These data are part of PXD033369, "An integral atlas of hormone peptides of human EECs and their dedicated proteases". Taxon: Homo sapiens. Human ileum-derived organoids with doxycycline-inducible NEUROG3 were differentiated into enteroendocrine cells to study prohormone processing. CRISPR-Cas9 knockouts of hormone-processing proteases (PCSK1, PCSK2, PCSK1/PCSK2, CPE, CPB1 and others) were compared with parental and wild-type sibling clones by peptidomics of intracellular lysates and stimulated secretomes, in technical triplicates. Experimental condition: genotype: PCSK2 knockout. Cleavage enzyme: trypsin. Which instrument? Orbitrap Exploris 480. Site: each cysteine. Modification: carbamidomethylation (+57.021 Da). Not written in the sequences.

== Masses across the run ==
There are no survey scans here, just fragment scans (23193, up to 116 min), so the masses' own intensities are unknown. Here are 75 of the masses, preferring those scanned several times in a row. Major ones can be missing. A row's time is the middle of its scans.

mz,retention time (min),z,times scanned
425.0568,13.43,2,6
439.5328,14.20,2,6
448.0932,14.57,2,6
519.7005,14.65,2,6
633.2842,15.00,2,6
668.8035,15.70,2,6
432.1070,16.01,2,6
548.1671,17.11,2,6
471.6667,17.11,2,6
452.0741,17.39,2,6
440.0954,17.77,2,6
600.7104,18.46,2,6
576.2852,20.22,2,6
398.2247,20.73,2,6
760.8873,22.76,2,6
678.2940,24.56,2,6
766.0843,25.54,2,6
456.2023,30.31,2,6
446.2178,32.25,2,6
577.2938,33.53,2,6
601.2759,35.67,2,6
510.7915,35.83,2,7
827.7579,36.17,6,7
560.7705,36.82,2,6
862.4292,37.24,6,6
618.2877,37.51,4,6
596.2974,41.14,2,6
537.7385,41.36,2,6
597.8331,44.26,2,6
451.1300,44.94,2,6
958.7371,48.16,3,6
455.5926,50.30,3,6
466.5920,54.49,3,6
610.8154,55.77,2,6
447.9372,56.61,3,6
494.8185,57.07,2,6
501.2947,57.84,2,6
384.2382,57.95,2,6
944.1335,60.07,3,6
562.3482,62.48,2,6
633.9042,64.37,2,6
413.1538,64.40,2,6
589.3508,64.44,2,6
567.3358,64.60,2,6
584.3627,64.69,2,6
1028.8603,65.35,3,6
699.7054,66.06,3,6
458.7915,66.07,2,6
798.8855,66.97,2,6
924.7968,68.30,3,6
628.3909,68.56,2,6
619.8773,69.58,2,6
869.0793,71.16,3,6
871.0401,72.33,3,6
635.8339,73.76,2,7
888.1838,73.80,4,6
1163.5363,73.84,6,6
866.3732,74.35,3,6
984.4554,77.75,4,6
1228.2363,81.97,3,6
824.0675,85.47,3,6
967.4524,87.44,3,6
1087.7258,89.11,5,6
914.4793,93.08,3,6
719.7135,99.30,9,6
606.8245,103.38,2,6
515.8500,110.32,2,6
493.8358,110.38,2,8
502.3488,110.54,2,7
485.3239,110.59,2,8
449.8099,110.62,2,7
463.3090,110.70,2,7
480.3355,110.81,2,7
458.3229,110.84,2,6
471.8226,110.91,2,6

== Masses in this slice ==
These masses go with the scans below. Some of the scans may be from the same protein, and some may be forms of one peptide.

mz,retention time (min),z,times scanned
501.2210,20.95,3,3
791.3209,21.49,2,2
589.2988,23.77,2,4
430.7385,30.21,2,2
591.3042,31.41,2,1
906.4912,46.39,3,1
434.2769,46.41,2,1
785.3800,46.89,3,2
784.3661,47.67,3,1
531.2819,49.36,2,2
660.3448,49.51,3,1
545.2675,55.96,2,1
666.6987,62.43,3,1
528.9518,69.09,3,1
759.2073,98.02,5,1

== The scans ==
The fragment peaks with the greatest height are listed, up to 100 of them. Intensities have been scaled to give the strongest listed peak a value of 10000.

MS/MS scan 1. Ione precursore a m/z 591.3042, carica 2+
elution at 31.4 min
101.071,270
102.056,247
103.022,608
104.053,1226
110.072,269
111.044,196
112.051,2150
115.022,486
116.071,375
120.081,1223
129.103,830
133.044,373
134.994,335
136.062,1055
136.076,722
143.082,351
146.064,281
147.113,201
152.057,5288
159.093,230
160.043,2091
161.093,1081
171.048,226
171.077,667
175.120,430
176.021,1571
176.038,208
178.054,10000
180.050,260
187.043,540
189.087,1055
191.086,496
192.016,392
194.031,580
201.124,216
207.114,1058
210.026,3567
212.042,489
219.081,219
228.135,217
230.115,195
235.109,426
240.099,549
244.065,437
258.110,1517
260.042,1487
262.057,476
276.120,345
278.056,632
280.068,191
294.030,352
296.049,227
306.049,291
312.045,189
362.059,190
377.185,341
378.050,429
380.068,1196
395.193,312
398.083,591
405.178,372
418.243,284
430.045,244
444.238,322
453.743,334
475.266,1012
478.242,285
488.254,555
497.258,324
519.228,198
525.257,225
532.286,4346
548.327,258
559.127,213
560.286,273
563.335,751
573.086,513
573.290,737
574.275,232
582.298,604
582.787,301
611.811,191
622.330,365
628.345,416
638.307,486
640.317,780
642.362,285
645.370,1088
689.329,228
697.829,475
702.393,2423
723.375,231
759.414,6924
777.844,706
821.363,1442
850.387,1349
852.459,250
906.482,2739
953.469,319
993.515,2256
Putative peptide: TSSFGGLGGGSVR
Chance of being right: 99%
Peaks accounted for: {"759.414": "y9", "532.286": "y6", "906.482": "y10", "702.393": "y8", "993.515": "y11", "258.110": "b3-18", "120.081": "imm F", "645.370": "y7", "161.093": "a2", "189.087": "b2", "475.266": "y5", "171.077": "b2-18", "582.298": "precursor-18^2", "488.254": "y11-18^2", "175.120": "y1", "628.345": "y7-17", "405.178": "b4-18", "276.120": "b3", "453.743": "y10^2", "497.258": "y11^2", "582.787": "precursor-17^2", "418.243": "y4", "689.329": "b8-18", "228.135": "int GGL"}

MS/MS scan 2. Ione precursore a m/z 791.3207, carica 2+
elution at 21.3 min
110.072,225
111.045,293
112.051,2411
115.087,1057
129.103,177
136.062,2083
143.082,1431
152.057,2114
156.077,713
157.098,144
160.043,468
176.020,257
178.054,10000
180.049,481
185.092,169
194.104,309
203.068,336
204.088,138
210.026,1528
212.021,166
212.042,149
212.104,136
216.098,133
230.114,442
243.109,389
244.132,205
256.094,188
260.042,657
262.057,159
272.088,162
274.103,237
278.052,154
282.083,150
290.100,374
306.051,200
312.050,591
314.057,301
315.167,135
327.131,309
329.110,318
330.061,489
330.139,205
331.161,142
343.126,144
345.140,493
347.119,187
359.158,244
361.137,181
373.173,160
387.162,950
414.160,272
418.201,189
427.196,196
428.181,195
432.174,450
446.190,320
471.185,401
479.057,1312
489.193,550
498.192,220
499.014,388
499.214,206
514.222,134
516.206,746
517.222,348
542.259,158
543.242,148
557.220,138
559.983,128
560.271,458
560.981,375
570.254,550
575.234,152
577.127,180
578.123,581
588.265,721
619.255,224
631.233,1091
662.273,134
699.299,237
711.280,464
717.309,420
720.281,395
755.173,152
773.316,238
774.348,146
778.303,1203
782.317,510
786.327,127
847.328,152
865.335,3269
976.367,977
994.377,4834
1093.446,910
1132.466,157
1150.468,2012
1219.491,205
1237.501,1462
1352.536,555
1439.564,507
Putative peptide: AASDSGVESFDEGSSH
Chance of being right: 99%
Peaks accounted for: {"994.377": "y9", "865.335": "y8", "1150.468": "y11", "1237.501": "y12", "143.082": "b2", "778.303": "y7", "631.233": "y6", "115.087": "a2", "976.367": "y9-18", "387.162": "y4", "1093.446": "y10", "516.206": "y5", "588.265": "b7", "156.077": "y1", "1352.536": "y13", "489.193": "b6", "570.254": "b7-18", "782.317": "precursor-18^2", "1439.564": "y14", "345.140": "b4", "711.280": "y14-18^2", "560.271": "a7", "432.174": "b5", "230.114": "b3", "717.309": "b8", "471.185": "b6-18", "720.281": "y14^2", "243.109": "y2", "290.100": "int SDS", "203.068": "int SD", "327.131": "b4-18", "414.160": "b5-18", "359.158": "int DSGV", "274.103": "int ASD", "699.299": "b8-18", "110.072": "imm H", "619.255": "y12^2", "498.192": "y5-18", "330.139": "y3", "1219.491": "y12-18", "244.132": "int SGV", "256.094": "int ASD-18", "347.119": "int SDSG", "361.137": "int ASDS", "129.103": "int GV-28", "272.088": "int SDS-18", "373.173": "int SGVE", "1132.466": "y11-18", "847.328": "y8-18", "157.098": "int GV", "212.104": "b3-18", "786.327": "b9-18"}

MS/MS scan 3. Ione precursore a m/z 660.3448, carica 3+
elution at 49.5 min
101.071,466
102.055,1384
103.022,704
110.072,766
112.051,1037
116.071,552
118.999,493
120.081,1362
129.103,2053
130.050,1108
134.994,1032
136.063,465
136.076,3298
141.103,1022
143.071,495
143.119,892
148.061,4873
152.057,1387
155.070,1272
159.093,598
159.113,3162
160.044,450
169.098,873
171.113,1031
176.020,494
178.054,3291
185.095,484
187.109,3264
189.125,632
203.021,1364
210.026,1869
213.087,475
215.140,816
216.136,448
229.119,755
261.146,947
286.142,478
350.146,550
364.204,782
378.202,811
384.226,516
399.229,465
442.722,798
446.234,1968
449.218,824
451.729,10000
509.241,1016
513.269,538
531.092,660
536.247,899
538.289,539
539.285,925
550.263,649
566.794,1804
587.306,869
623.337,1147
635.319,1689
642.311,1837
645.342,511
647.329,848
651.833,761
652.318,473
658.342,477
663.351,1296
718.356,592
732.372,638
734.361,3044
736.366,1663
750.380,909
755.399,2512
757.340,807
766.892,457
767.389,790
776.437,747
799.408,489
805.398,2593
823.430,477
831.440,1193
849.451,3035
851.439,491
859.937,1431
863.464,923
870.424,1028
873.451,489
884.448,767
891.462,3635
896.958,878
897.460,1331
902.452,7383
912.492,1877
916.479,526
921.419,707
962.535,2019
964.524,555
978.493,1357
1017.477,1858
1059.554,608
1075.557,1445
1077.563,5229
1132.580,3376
Putative peptide: VSPDHVTLLDPASKEELE
Chance of being right: 99%
Peaks accounted for: {"451.729": "y8^2", "902.452": "y8", "1077.563": "b10", "148.061": "y1", "187.109": "b2", "159.113": "a2", "734.361": "y6", "849.451": "b8", "805.398": "y7", "962.535": "b9", "1017.477": "y9", "642.311": "int PASKEE", "635.319": "b6", "736.366": "b7", "859.937": "b16^2", "102.055": "imm E", "897.460": "y16^2 iso1", "663.351": "int PDHVTL", "831.440": "b8-18", "623.337": "b12^2", "130.050": "y1-18", "509.241": "y9^2", "261.146": "y2", "539.285": "b10^2", "536.247": "b5", "896.958": "y16^2", "169.098": "b2-18", "647.329": "y5", "449.218": "int PDHV", "215.140": "int TL", "442.722": "y8-18^2", "884.448": "y8-18", "110.072": "imm H", "229.119": "int LD", "550.263": "int PDHVT", "1059.554": "b10-18", "718.356": "b7-18", "350.146": "int PDH", "513.269": "int PASKE", "916.479": "b17^2", "384.226": "int PASK", "213.087": "int PD", "216.136": "int SK"}

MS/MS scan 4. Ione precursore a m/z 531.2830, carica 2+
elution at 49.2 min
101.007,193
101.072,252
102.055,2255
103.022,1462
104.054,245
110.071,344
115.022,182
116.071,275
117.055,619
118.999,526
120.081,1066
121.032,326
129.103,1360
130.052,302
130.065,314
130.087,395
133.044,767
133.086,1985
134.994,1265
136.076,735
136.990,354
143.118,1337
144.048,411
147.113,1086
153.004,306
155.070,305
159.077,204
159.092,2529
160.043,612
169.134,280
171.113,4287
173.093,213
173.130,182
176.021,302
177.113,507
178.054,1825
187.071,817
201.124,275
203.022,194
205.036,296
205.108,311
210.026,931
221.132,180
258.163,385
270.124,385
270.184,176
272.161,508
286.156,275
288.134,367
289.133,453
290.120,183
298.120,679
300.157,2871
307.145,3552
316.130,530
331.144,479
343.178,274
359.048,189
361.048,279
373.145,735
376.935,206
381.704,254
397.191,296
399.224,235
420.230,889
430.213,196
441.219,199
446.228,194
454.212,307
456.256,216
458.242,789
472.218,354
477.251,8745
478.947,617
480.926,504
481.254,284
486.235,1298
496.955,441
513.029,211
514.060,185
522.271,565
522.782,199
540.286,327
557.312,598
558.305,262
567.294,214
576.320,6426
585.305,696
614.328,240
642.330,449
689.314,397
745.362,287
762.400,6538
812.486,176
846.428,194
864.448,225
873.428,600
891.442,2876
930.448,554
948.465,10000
Putative peptide: LGEWVGLCK
Chance of being right: 99%
Peaks accounted for: {"948.465": "y8", "477.251": "y4", "762.400": "y6", "576.320": "y5", "171.113": "b2", "307.145": "y2", "891.442": "y7", "300.157": "b3", "159.092": "imm W", "102.055": "imm E", "129.103": "y1-18", "143.118": "a2", "486.235": "b4", "147.113": "y1", "420.230": "y3", "187.071": "int GE", "458.242": "a4", "133.044": "imm C(cam)", "585.305": "b5", "298.120": "int EW-18", "873.428": "y7-18", "557.312": "a5", "522.271": "precursor-18^2", "930.448": "y8-18", "316.130": "int EW", "272.161": "a3", "331.144": "int GLC", "289.133": "y2-18", "642.330": "b6", "130.087": "y1-17", "258.163": "int WV-28", "288.134": "int EW-28", "472.218": "int GEWV", "286.156": "int WV", "343.178": "int WVG", "381.704": "y6^2", "614.328": "a6", "567.294": "b5-18", "159.077": "int GE-28", "430.213": "int VGLC", "446.228": "y7^2", "290.120": "y2-17", "270.184": "int VGL"}

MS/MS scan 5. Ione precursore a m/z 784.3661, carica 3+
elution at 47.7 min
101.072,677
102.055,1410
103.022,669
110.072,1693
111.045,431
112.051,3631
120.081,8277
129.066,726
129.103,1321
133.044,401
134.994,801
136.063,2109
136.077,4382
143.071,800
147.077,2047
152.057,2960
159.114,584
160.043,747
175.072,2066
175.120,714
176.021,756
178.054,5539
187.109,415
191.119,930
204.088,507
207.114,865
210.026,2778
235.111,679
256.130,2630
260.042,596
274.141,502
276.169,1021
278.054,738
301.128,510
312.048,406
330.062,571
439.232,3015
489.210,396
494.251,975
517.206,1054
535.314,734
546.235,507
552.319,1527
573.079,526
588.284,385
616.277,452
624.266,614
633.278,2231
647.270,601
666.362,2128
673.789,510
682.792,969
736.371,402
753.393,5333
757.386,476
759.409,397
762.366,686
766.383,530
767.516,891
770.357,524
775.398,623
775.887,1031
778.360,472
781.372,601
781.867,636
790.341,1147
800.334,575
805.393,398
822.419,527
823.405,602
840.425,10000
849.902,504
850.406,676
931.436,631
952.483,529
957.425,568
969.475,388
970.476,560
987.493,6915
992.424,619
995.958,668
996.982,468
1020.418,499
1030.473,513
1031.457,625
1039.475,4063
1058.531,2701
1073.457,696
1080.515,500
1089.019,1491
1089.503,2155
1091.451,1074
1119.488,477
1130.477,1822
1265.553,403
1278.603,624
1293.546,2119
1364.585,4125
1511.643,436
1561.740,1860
Putative peptide: SSVSEYHPADGYAFSSNIYTR
Chance of being right: 99%
Peaks accounted for: {"840.425": "y7", "120.081": "imm F", "987.493": "y8", "753.393": "y6", "136.077": "imm Y", "1364.585": "b13", "1039.475": "y18^2", "439.232": "y3", "1058.531": "y9", "256.130": "b3-18", "666.362": "y5", "1293.546": "b12", "175.072": "b2", "147.077": "a2", "1561.740": "y14", "1130.477": "b11", "110.072": "imm H", "552.319": "y4", "1089.019": "y19^2", "102.055": "imm E", "790.341": "b7", "517.206": "int SEYH", "276.169": "y2", "494.251": "y8^2", "682.792": "b13^2", "207.114": "int YA-28", "175.120": "y1", "1073.457": "b10", "235.111": "int YA", "850.406": "y15^2 iso1", "995.958": "y17^2", "931.436": "y16^2", "823.405": "y7-17", "781.372": "y14^2", "647.270": "b12^2", "159.114": "int SV-28", "970.476": "y8-17", "822.419": "y7-18", "1030.473": "y18-18^2", "673.789": "b13-18^2", "849.902": "y15^2", "274.141": "b3", "778.360": "precursor-18^3", "1511.643": "b14", "187.109": "int SV", "1265.553": "a12", "736.371": "y6-17", "969.475": "y8-18"}

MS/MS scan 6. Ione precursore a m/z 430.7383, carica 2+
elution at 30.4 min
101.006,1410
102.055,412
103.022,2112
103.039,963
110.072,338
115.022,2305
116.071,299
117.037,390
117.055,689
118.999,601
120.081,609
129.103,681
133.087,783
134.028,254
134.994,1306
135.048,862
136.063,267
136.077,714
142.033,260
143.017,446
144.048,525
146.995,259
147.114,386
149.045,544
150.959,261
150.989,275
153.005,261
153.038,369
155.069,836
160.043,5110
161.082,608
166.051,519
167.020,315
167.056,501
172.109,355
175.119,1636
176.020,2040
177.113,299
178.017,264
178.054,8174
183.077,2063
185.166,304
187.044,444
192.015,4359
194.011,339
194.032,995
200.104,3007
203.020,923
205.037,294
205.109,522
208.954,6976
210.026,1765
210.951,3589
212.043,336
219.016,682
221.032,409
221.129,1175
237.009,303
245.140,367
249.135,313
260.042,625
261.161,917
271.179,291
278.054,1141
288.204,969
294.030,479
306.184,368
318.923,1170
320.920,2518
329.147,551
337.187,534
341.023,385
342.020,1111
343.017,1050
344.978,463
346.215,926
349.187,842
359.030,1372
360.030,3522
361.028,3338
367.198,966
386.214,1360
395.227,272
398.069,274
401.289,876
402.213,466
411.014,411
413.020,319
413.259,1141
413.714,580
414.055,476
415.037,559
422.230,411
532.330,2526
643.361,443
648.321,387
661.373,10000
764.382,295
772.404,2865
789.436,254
Putative peptide: AQEMLLR
Chance of being right: 99%
Peaks accounted for: {"661.373": "y5", "200.104": "b2", "772.404": "y6-17", "532.330": "y4", "183.077": "b2-17", "175.119": "y1", "386.214": "y6-18^2", "288.204": "y2", "401.289": "y3", "329.147": "b3", "643.361": "y5-18", "102.055": "imm E", "422.230": "precursor-17^2", "172.109": "a2", "271.179": "y2-17", "789.436": "y6"}

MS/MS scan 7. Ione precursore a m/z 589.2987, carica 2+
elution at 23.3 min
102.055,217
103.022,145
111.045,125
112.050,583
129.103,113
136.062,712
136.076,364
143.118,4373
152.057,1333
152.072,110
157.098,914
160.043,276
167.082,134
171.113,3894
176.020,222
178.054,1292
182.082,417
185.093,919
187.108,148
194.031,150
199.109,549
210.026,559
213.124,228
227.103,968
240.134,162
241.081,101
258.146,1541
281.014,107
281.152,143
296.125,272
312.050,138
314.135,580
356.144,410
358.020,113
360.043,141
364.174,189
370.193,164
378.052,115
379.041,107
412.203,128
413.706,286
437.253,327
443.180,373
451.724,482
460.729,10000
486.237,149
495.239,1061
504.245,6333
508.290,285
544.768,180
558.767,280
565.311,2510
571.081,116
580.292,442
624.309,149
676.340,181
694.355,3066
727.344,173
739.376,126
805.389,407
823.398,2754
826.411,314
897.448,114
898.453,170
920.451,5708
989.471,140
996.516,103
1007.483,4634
Putative peptide: AVSPEEGARVY
Chance of being right: 99%
Peaks accounted for: {"460.729": "y8^2", "504.245": "y9^2", "920.451": "y8", "1007.483": "y9", "143.118": "a2", "171.113": "b2", "694.355": "y6", "823.398": "y7", "565.311": "y5", "258.146": "b3", "495.239": "y9-18^2", "227.103": "int PE", "185.093": "int SP", "157.098": "int SP-28", "314.135": "int SPE", "199.109": "int PE-28", "451.724": "y8-18^2", "580.292": "precursor-18^2", "182.082": "y1", "356.144": "int PEE", "805.389": "y7-18", "443.180": "int SPEE", "136.076": "imm Y", "437.253": "y3", "508.290": "y4", "296.125": "int SPE-18", "102.055": "imm E", "676.340": "y6-18", "240.134": "b3-18", "187.108": "int VS", "281.152": "y2", "989.471": "y9-18", "167.082": "int SP-18", "412.203": "y7^2", "897.448": "b9", "996.516": "b10"}

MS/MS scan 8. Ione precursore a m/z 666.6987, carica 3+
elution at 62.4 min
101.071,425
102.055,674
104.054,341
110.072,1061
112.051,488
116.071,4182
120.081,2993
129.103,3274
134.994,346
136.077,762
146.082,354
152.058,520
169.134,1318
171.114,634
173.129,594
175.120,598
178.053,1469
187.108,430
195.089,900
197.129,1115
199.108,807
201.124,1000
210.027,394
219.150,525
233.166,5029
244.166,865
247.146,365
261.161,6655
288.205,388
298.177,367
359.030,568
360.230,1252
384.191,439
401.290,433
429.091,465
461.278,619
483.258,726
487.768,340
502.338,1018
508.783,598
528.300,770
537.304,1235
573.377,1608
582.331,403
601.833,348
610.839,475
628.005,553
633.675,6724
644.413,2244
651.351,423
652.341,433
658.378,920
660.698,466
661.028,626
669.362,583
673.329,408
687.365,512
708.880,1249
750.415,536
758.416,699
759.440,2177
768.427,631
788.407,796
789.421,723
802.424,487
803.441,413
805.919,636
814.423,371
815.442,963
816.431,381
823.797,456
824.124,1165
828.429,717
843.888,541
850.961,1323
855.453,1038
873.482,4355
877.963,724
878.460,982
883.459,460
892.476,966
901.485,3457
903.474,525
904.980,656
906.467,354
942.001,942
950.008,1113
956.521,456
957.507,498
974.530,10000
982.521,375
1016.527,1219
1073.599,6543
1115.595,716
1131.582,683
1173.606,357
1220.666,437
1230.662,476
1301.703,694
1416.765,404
Putative peptide: VPTANVSVVDLTCRLEKP
Chance of being right: 99%
Peaks accounted for: {"633.675": "y17^3", "116.071": "y1", "901.485": "y16^2", "850.961": "y15^2", "169.134": "a2", "708.880": "y12^2", "197.129": "b2", "950.008": "y17^2", "878.460": "b16^2 iso1", "892.476": "y16-18^2", "815.442": "y14^2", "942.001": "b17^2", "244.166": "y2", "483.258": "b5", "877.963": "b16^2", "758.416": "y13^2", "1131.582": "y9", "102.055": "imm E", "768.427": "b8", "661.028": "precursor-17^3", "508.783": "y8^2", "669.362": "b7", "750.415": "b8-18", "903.474": "y7", "802.424": "y6", "1230.662": "y10", "660.698": "precursor-18^3", "384.191": "int PTAN", "652.341": "b7-17", "187.108": "y3^2", "651.351": "b7-18", "1416.765": "y12", "582.331": "b6", "982.521": "b10", "298.177": "b3"}

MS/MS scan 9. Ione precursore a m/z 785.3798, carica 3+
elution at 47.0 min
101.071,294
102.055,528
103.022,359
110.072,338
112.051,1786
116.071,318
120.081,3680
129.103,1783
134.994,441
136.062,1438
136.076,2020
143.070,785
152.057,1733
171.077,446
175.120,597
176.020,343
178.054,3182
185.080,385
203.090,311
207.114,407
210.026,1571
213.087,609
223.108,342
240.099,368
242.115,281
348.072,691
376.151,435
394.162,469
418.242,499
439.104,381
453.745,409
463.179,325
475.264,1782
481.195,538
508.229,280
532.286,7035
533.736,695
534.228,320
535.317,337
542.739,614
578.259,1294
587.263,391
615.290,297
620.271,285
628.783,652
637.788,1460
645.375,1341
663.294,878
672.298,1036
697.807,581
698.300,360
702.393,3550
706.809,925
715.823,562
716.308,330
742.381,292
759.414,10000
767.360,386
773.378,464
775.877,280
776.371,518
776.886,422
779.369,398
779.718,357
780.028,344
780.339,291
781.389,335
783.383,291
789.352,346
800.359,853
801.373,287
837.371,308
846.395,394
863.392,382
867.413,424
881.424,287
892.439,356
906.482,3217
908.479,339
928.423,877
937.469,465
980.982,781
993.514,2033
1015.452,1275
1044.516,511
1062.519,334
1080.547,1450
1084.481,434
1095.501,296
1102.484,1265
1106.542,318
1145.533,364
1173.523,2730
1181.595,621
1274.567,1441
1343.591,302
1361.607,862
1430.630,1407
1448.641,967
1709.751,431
Compared with scan 1, this peptide measures about 1172.52 Da heavier. Recurring here: scan 1's y5, y6, y7, y8, y9, y10, y10^2 and y11. Shifted by that mass: scan 1's b2 to 1361.607 (b12 here), b3 to 1448.641 (b13 here).
Putative peptide: [+42.0106]-TSYSYRQSSATSSFGGLGGGSVR
Chance of being right: 99%
Peaks accounted for: {"759.414": "y9", "532.286": "y6", "120.081": "imm F", "702.393": "y8", "906.482": "y10", "1173.523": "b10", "993.514": "y11", "136.076": "imm Y", "475.264": "y5", "637.788": "b11^2", "1080.547": "y12", "1274.567": "b11", "1430.630": "b13-18", "645.375": "y7", "578.259": "b10-18^2", "1015.452": "b8", "1102.484": "b9", "672.298": "b12-18^2", "1448.641": "b13", "928.423": "b7", "1361.607": "b12", "800.359": "b6", "980.982": "y20^2", "628.783": "b11-18^2", "1181.595": "y13", "542.739": "b9-18^2", "213.087": "b2-18", "175.120": "y1", "715.823": "b13-18^2", "481.195": "b4", "418.242": "y4", "394.162": "b3", "937.469": "y19^2", "376.151": "b3-18", "1084.481": "b9-18", "1709.751": "b16", "453.745": "y10^2", "779.369": "precursor-18^3", "587.263": "b10^2", "1145.533": "a10", "789.352": "b14-18^2", "1062.519": "y21^2", "716.308": "b13-17^2", "463.179": "b4-18", "116.071": "a1", "1343.591": "b12-18", "101.071": "imm Q", "742.381": "y9-17", "508.229": "b8^2"}

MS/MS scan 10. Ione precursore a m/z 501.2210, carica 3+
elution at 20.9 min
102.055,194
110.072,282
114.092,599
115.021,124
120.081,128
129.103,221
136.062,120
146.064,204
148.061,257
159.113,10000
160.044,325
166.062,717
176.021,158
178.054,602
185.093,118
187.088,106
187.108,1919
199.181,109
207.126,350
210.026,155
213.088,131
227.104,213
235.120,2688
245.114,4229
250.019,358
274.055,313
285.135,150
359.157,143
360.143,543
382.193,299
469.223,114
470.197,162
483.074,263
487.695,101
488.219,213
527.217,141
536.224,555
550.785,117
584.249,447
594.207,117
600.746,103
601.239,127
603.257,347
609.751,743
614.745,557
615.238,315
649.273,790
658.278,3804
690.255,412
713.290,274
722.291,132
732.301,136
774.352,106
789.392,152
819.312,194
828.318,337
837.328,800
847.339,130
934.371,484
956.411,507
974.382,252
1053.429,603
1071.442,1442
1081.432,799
Putative peptide: SVPHFSDEDKDPE
Chance of being right: 99%
Peaks accounted for: {"159.113": "a2", "245.114": "y2", "658.278": "y11^2", "235.120": "int PH", "187.108": "b2", "1081.432": "y9", "649.273": "y11-18^2", "609.751": "y10^2", "360.143": "y3", "934.371": "y8", "584.249": "int PHFSD", "207.126": "int PH-28", "603.257": "y5", "110.072": "imm H", "713.290": "int PHFSDE", "148.061": "y1", "227.104": "y2-18", "102.055": "imm E", "285.135": "int HF", "359.157": "int DKD", "732.301": "y6", "213.088": "int DP", "847.339": "y7", "120.081": "imm F", "601.239": "y10-17^2", "185.093": "int DP-28", "469.223": "int PHFS", "600.746": "y10-18^2"}

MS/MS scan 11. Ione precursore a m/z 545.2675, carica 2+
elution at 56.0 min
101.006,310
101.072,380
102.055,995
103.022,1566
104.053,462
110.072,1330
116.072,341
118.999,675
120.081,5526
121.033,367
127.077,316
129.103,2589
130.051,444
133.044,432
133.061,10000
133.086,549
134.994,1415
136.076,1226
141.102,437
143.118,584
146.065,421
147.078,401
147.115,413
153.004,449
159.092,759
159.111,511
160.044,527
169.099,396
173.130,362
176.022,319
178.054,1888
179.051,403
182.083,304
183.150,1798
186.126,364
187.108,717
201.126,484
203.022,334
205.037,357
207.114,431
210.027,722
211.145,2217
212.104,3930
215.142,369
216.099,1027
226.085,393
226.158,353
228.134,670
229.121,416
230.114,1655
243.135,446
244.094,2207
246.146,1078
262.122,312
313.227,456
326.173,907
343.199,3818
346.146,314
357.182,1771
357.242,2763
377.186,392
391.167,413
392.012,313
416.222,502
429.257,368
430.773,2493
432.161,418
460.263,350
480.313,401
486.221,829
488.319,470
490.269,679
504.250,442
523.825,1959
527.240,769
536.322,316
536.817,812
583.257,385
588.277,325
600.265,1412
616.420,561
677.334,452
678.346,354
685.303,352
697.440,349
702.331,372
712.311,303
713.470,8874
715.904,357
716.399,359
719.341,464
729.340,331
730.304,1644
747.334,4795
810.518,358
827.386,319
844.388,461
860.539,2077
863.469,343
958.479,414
Putative peptide: NELENFPLN
Chance of being right: 99%
Peaks accounted for: {"133.061": "y1", "120.081": "imm F", "747.334": "b6", "343.199": "y3", "244.094": "b2", "357.182": "b3", "730.304": "b6-17", "600.265": "b5", "246.146": "y2", "216.099": "a2", "102.055": "imm E", "326.173": "y3-17", "486.221": "b4", "490.269": "y4", "228.134": "y2-18", "719.341": "a6", "844.388": "b7", "504.250": "int LENF", "229.121": "y2-17", "226.085": "b2-18"}

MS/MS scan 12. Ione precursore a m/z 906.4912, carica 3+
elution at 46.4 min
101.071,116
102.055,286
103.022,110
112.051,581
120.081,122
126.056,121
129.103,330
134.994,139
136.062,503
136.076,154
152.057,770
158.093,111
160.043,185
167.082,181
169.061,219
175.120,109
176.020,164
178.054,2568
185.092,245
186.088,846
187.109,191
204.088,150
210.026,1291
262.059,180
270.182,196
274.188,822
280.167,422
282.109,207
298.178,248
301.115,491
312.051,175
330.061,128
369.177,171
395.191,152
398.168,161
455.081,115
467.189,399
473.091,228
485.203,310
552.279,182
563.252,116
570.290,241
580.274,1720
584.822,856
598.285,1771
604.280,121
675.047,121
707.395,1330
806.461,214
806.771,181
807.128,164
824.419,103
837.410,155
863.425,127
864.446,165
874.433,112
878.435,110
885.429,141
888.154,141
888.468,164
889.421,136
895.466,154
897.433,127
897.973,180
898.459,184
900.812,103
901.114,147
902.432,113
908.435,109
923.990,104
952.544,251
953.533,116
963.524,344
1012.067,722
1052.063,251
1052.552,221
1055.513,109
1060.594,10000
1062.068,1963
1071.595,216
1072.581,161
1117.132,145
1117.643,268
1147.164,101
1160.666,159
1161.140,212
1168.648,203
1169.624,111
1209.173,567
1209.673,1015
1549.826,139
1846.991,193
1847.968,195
Putative peptide: NADPSIPPPPRAPAPAPPGTVTQVDVR
Chance of being right: 90%
Peaks accounted for: {"1060.594": "y21^2", "598.285": "b6", "580.274": "b6-18", "1209.673": "y24^2 iso1", "584.822": "y11^2", "186.088": "b2", "274.188": "y2", "1012.067": "y20^2", "1209.173": "y24^2", "301.115": "b3", "280.167": "int PSI-18", "467.189": "b5-18", "963.524": "y19^2", "485.203": "b5", "1117.643": "y22^2 iso1", "1052.063": "y21-17^2", "298.178": "int PSI", "185.092": "int PS", "570.290": "a6", "169.061": "b2-17", "1071.595": "y10", "1168.648": "y11", "167.082": "int PS-18", "398.168": "b4", "1117.132": "y22^2", "1549.826": "b16", "101.071": "imm Q", "158.093": "a2", "175.120": "y1", "900.812": "precursor-17^3"}

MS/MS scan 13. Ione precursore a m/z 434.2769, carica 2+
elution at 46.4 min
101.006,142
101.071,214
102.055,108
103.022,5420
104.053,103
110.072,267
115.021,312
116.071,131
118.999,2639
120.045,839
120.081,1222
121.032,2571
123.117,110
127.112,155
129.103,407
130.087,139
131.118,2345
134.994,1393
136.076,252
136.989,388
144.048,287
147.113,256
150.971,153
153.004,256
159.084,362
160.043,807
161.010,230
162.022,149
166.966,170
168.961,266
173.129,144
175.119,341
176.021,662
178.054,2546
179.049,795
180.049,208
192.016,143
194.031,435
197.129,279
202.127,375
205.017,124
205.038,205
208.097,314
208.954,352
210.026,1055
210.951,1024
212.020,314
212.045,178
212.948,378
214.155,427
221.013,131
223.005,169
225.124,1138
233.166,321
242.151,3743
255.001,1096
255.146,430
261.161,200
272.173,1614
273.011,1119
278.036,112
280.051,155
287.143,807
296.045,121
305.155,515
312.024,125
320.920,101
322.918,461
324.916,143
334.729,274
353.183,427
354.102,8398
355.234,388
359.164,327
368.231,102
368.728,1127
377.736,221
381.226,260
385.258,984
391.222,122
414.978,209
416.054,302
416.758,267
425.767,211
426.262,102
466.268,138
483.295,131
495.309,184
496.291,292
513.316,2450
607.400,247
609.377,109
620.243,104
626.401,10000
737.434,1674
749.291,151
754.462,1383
Putative peptide: LQLQIPR
Chance of being right: 35%
Runners-up: LQLQLPR, probability 30%; IQLQLPR, probability 30%
These differ only by I and L, which have the same mass.
Peaks accounted for under the best match: {"626.401": "y5", "242.151": "b2", "513.316": "y4", "737.434": "y6-17", "272.173": "y2", "754.462": "y6", "225.124": "b2-17", "385.258": "y3", "255.146": "y2-17", "214.155": "a2", "355.234": "b3", "175.119": "y1", "496.291": "y4-17", "377.736": "y6^2", "101.071": "imm Q", "425.767": "precursor-17^2", "495.309": "y4-18", "466.268": "b4-17", "483.295": "b4", "609.377": "y5-17", "368.231": "y3-17"}

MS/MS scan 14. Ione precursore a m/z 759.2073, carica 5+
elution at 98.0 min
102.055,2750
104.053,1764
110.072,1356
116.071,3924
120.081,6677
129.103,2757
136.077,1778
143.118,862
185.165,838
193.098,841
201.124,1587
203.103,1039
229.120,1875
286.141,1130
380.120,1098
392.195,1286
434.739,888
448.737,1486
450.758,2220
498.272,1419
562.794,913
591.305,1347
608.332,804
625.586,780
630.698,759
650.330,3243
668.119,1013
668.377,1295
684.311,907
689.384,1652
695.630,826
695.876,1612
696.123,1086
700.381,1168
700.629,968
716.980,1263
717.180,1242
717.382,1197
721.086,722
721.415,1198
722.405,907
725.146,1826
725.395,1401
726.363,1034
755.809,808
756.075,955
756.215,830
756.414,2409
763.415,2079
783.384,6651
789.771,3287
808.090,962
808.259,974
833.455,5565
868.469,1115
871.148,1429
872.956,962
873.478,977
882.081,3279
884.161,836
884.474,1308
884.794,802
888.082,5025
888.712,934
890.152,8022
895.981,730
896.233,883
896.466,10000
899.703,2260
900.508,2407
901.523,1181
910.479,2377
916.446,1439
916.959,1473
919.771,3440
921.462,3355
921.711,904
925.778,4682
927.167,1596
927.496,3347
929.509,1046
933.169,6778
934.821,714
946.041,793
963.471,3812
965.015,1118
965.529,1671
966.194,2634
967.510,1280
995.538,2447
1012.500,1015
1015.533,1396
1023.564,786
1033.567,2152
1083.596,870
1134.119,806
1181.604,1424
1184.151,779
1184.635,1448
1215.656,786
Putative peptide: VIHDNFGIVEGLMTTVHAITATQKTVDGPSGKLWR
Chance of being right: 99%
Peaks accounted for: {"896.466": "b8", "890.152": "y25^3", "933.169": "y26^3", "120.081": "imm F", "783.384": "b7", "833.455": "y23^3", "789.771": "y22^3", "102.055": "imm E", "966.194": "y27^3", "995.538": "b9", "900.508": "y8", "450.758": "y8^2", "1033.567": "y19^2", "229.120": "int VE", "104.053": "imm M", "689.384": "y19^3", "201.124": "int TV", "448.737": "b8^2", "871.148": "y24^3", "1181.604": "b11", "498.272": "b9^2", "1015.533": "y9", "110.072": "imm H", "591.305": "b11^2", "392.195": "b7^2", "286.141": "int VEG", "868.469": "a8", "929.509": "y17^2", "203.103": "int TT", "726.363": "b6", "562.794": "b10^2", "722.405": "y20^3", "185.165": "a2", "755.809": "precursor-17^5", "608.332": "y11^2", "1215.656": "y11", "1184.151": "y22^2"}

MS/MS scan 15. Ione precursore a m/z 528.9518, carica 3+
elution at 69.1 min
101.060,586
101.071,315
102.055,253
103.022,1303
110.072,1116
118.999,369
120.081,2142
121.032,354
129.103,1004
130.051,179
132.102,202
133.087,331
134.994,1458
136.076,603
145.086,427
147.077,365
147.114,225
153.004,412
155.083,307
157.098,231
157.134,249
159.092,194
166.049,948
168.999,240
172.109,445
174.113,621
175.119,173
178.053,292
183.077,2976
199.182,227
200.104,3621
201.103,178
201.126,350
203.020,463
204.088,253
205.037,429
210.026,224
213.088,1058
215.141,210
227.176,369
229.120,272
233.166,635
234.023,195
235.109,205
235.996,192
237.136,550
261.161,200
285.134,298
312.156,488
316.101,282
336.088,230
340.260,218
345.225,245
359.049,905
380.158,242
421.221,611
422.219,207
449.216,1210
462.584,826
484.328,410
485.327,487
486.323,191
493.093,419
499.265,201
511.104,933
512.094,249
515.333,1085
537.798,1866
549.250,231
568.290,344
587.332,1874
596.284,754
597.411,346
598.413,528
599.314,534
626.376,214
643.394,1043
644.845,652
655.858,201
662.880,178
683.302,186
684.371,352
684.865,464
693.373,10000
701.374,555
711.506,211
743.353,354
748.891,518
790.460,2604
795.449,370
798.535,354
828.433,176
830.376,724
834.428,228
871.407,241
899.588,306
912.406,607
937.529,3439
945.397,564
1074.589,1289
Putative peptide: AQPDVHFFQGLRLG
Chance of being right: 99%
Peaks accounted for: {"693.373": "y12^2", "200.104": "b2", "937.529": "y8", "183.077": "b2-17", "790.460": "y7", "120.081": "imm F", "587.332": "y10^2", "537.798": "y9^2", "1074.589": "y9", "449.216": "int PDVH", "110.072": "imm H", "515.333": "y5", "213.088": "int PD", "643.394": "y6", "462.584": "y12^3", "596.284": "int PDVHF", "644.845": "y11^2", "237.136": "int VH", "748.891": "y13-17^2", "312.156": "int PDV", "684.865": "y12-17^2", "172.109": "a2", "743.353": "int PDVHFF", "684.371": "y12-18^2", "101.071": "imm Q", "285.134": "int HF", "345.225": "y3"}

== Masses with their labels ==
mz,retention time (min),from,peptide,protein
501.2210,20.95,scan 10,SVPHFSDEDKDPE,SCG5
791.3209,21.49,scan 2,AASDSGVESFDEGSSH,EPS8
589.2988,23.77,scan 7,AVSPEEGARVY,EPS8L1
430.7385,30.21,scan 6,AQEMLLR,EPS8L1
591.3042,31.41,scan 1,TSSFGGLGGGSVR,KRT19 (or a close relative)
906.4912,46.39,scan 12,NADPSIPPPPRAPAPAPPGTVTQVDVR,EPS8
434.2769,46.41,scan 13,LQLQIPR (I or L uncertain),PSME1 (or a close relative)
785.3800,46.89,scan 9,[+42.0106]-TSYSYRQSSATSSFGGLGGGSVR,KRT19 (or a close relative)
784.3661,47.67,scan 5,SSVSEYHPADGYAFSSNIYTR,EPS8
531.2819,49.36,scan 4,LGEWVGLCK,RPS12
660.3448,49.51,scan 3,VSPDHVTLLDPASKEELE,EPS8L1
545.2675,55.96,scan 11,NELENFPLN,EPS8
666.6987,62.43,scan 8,VPTANVSVVDLTCRLEKP,GAPDH
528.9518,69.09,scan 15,AQPDVHFFQGLRLG,EPS8L1
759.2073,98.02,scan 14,VIHDNFGIVEGLMTTVHAITATQKTVDGPSGKLWR,GAPDH

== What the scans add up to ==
- Scans 1 and 9: 2 peptides of Keratin, type I cytoskeletal 19 (KRT19, P08727). These scans cover residues 2-24 of its 400 residues.
- Scans 2, 5, 11 and 12: 4 peptides of Epidermal growth factor receptor kinase substrate 8 (EPS8, Q12929). These scans cover residues 123-131, 204-230, 480-500 and 807-822 of its 822 residues.
- Scans 3, 6, 7 and 15: 4 peptides of Epidermal growth factor receptor kinase substrate 8-like protein 1 (EPS8L1, Q8TE68). These scans cover residues 73-97, 130-143 and 674-684 of its 723 residues.
- Scans 8 and 14: 2 peptides of Glyceraldehyde-3-phosphate dehydrogenase (GAPDH, P04406). These scans cover residues 163-197 and 235-252 of its 335 residues.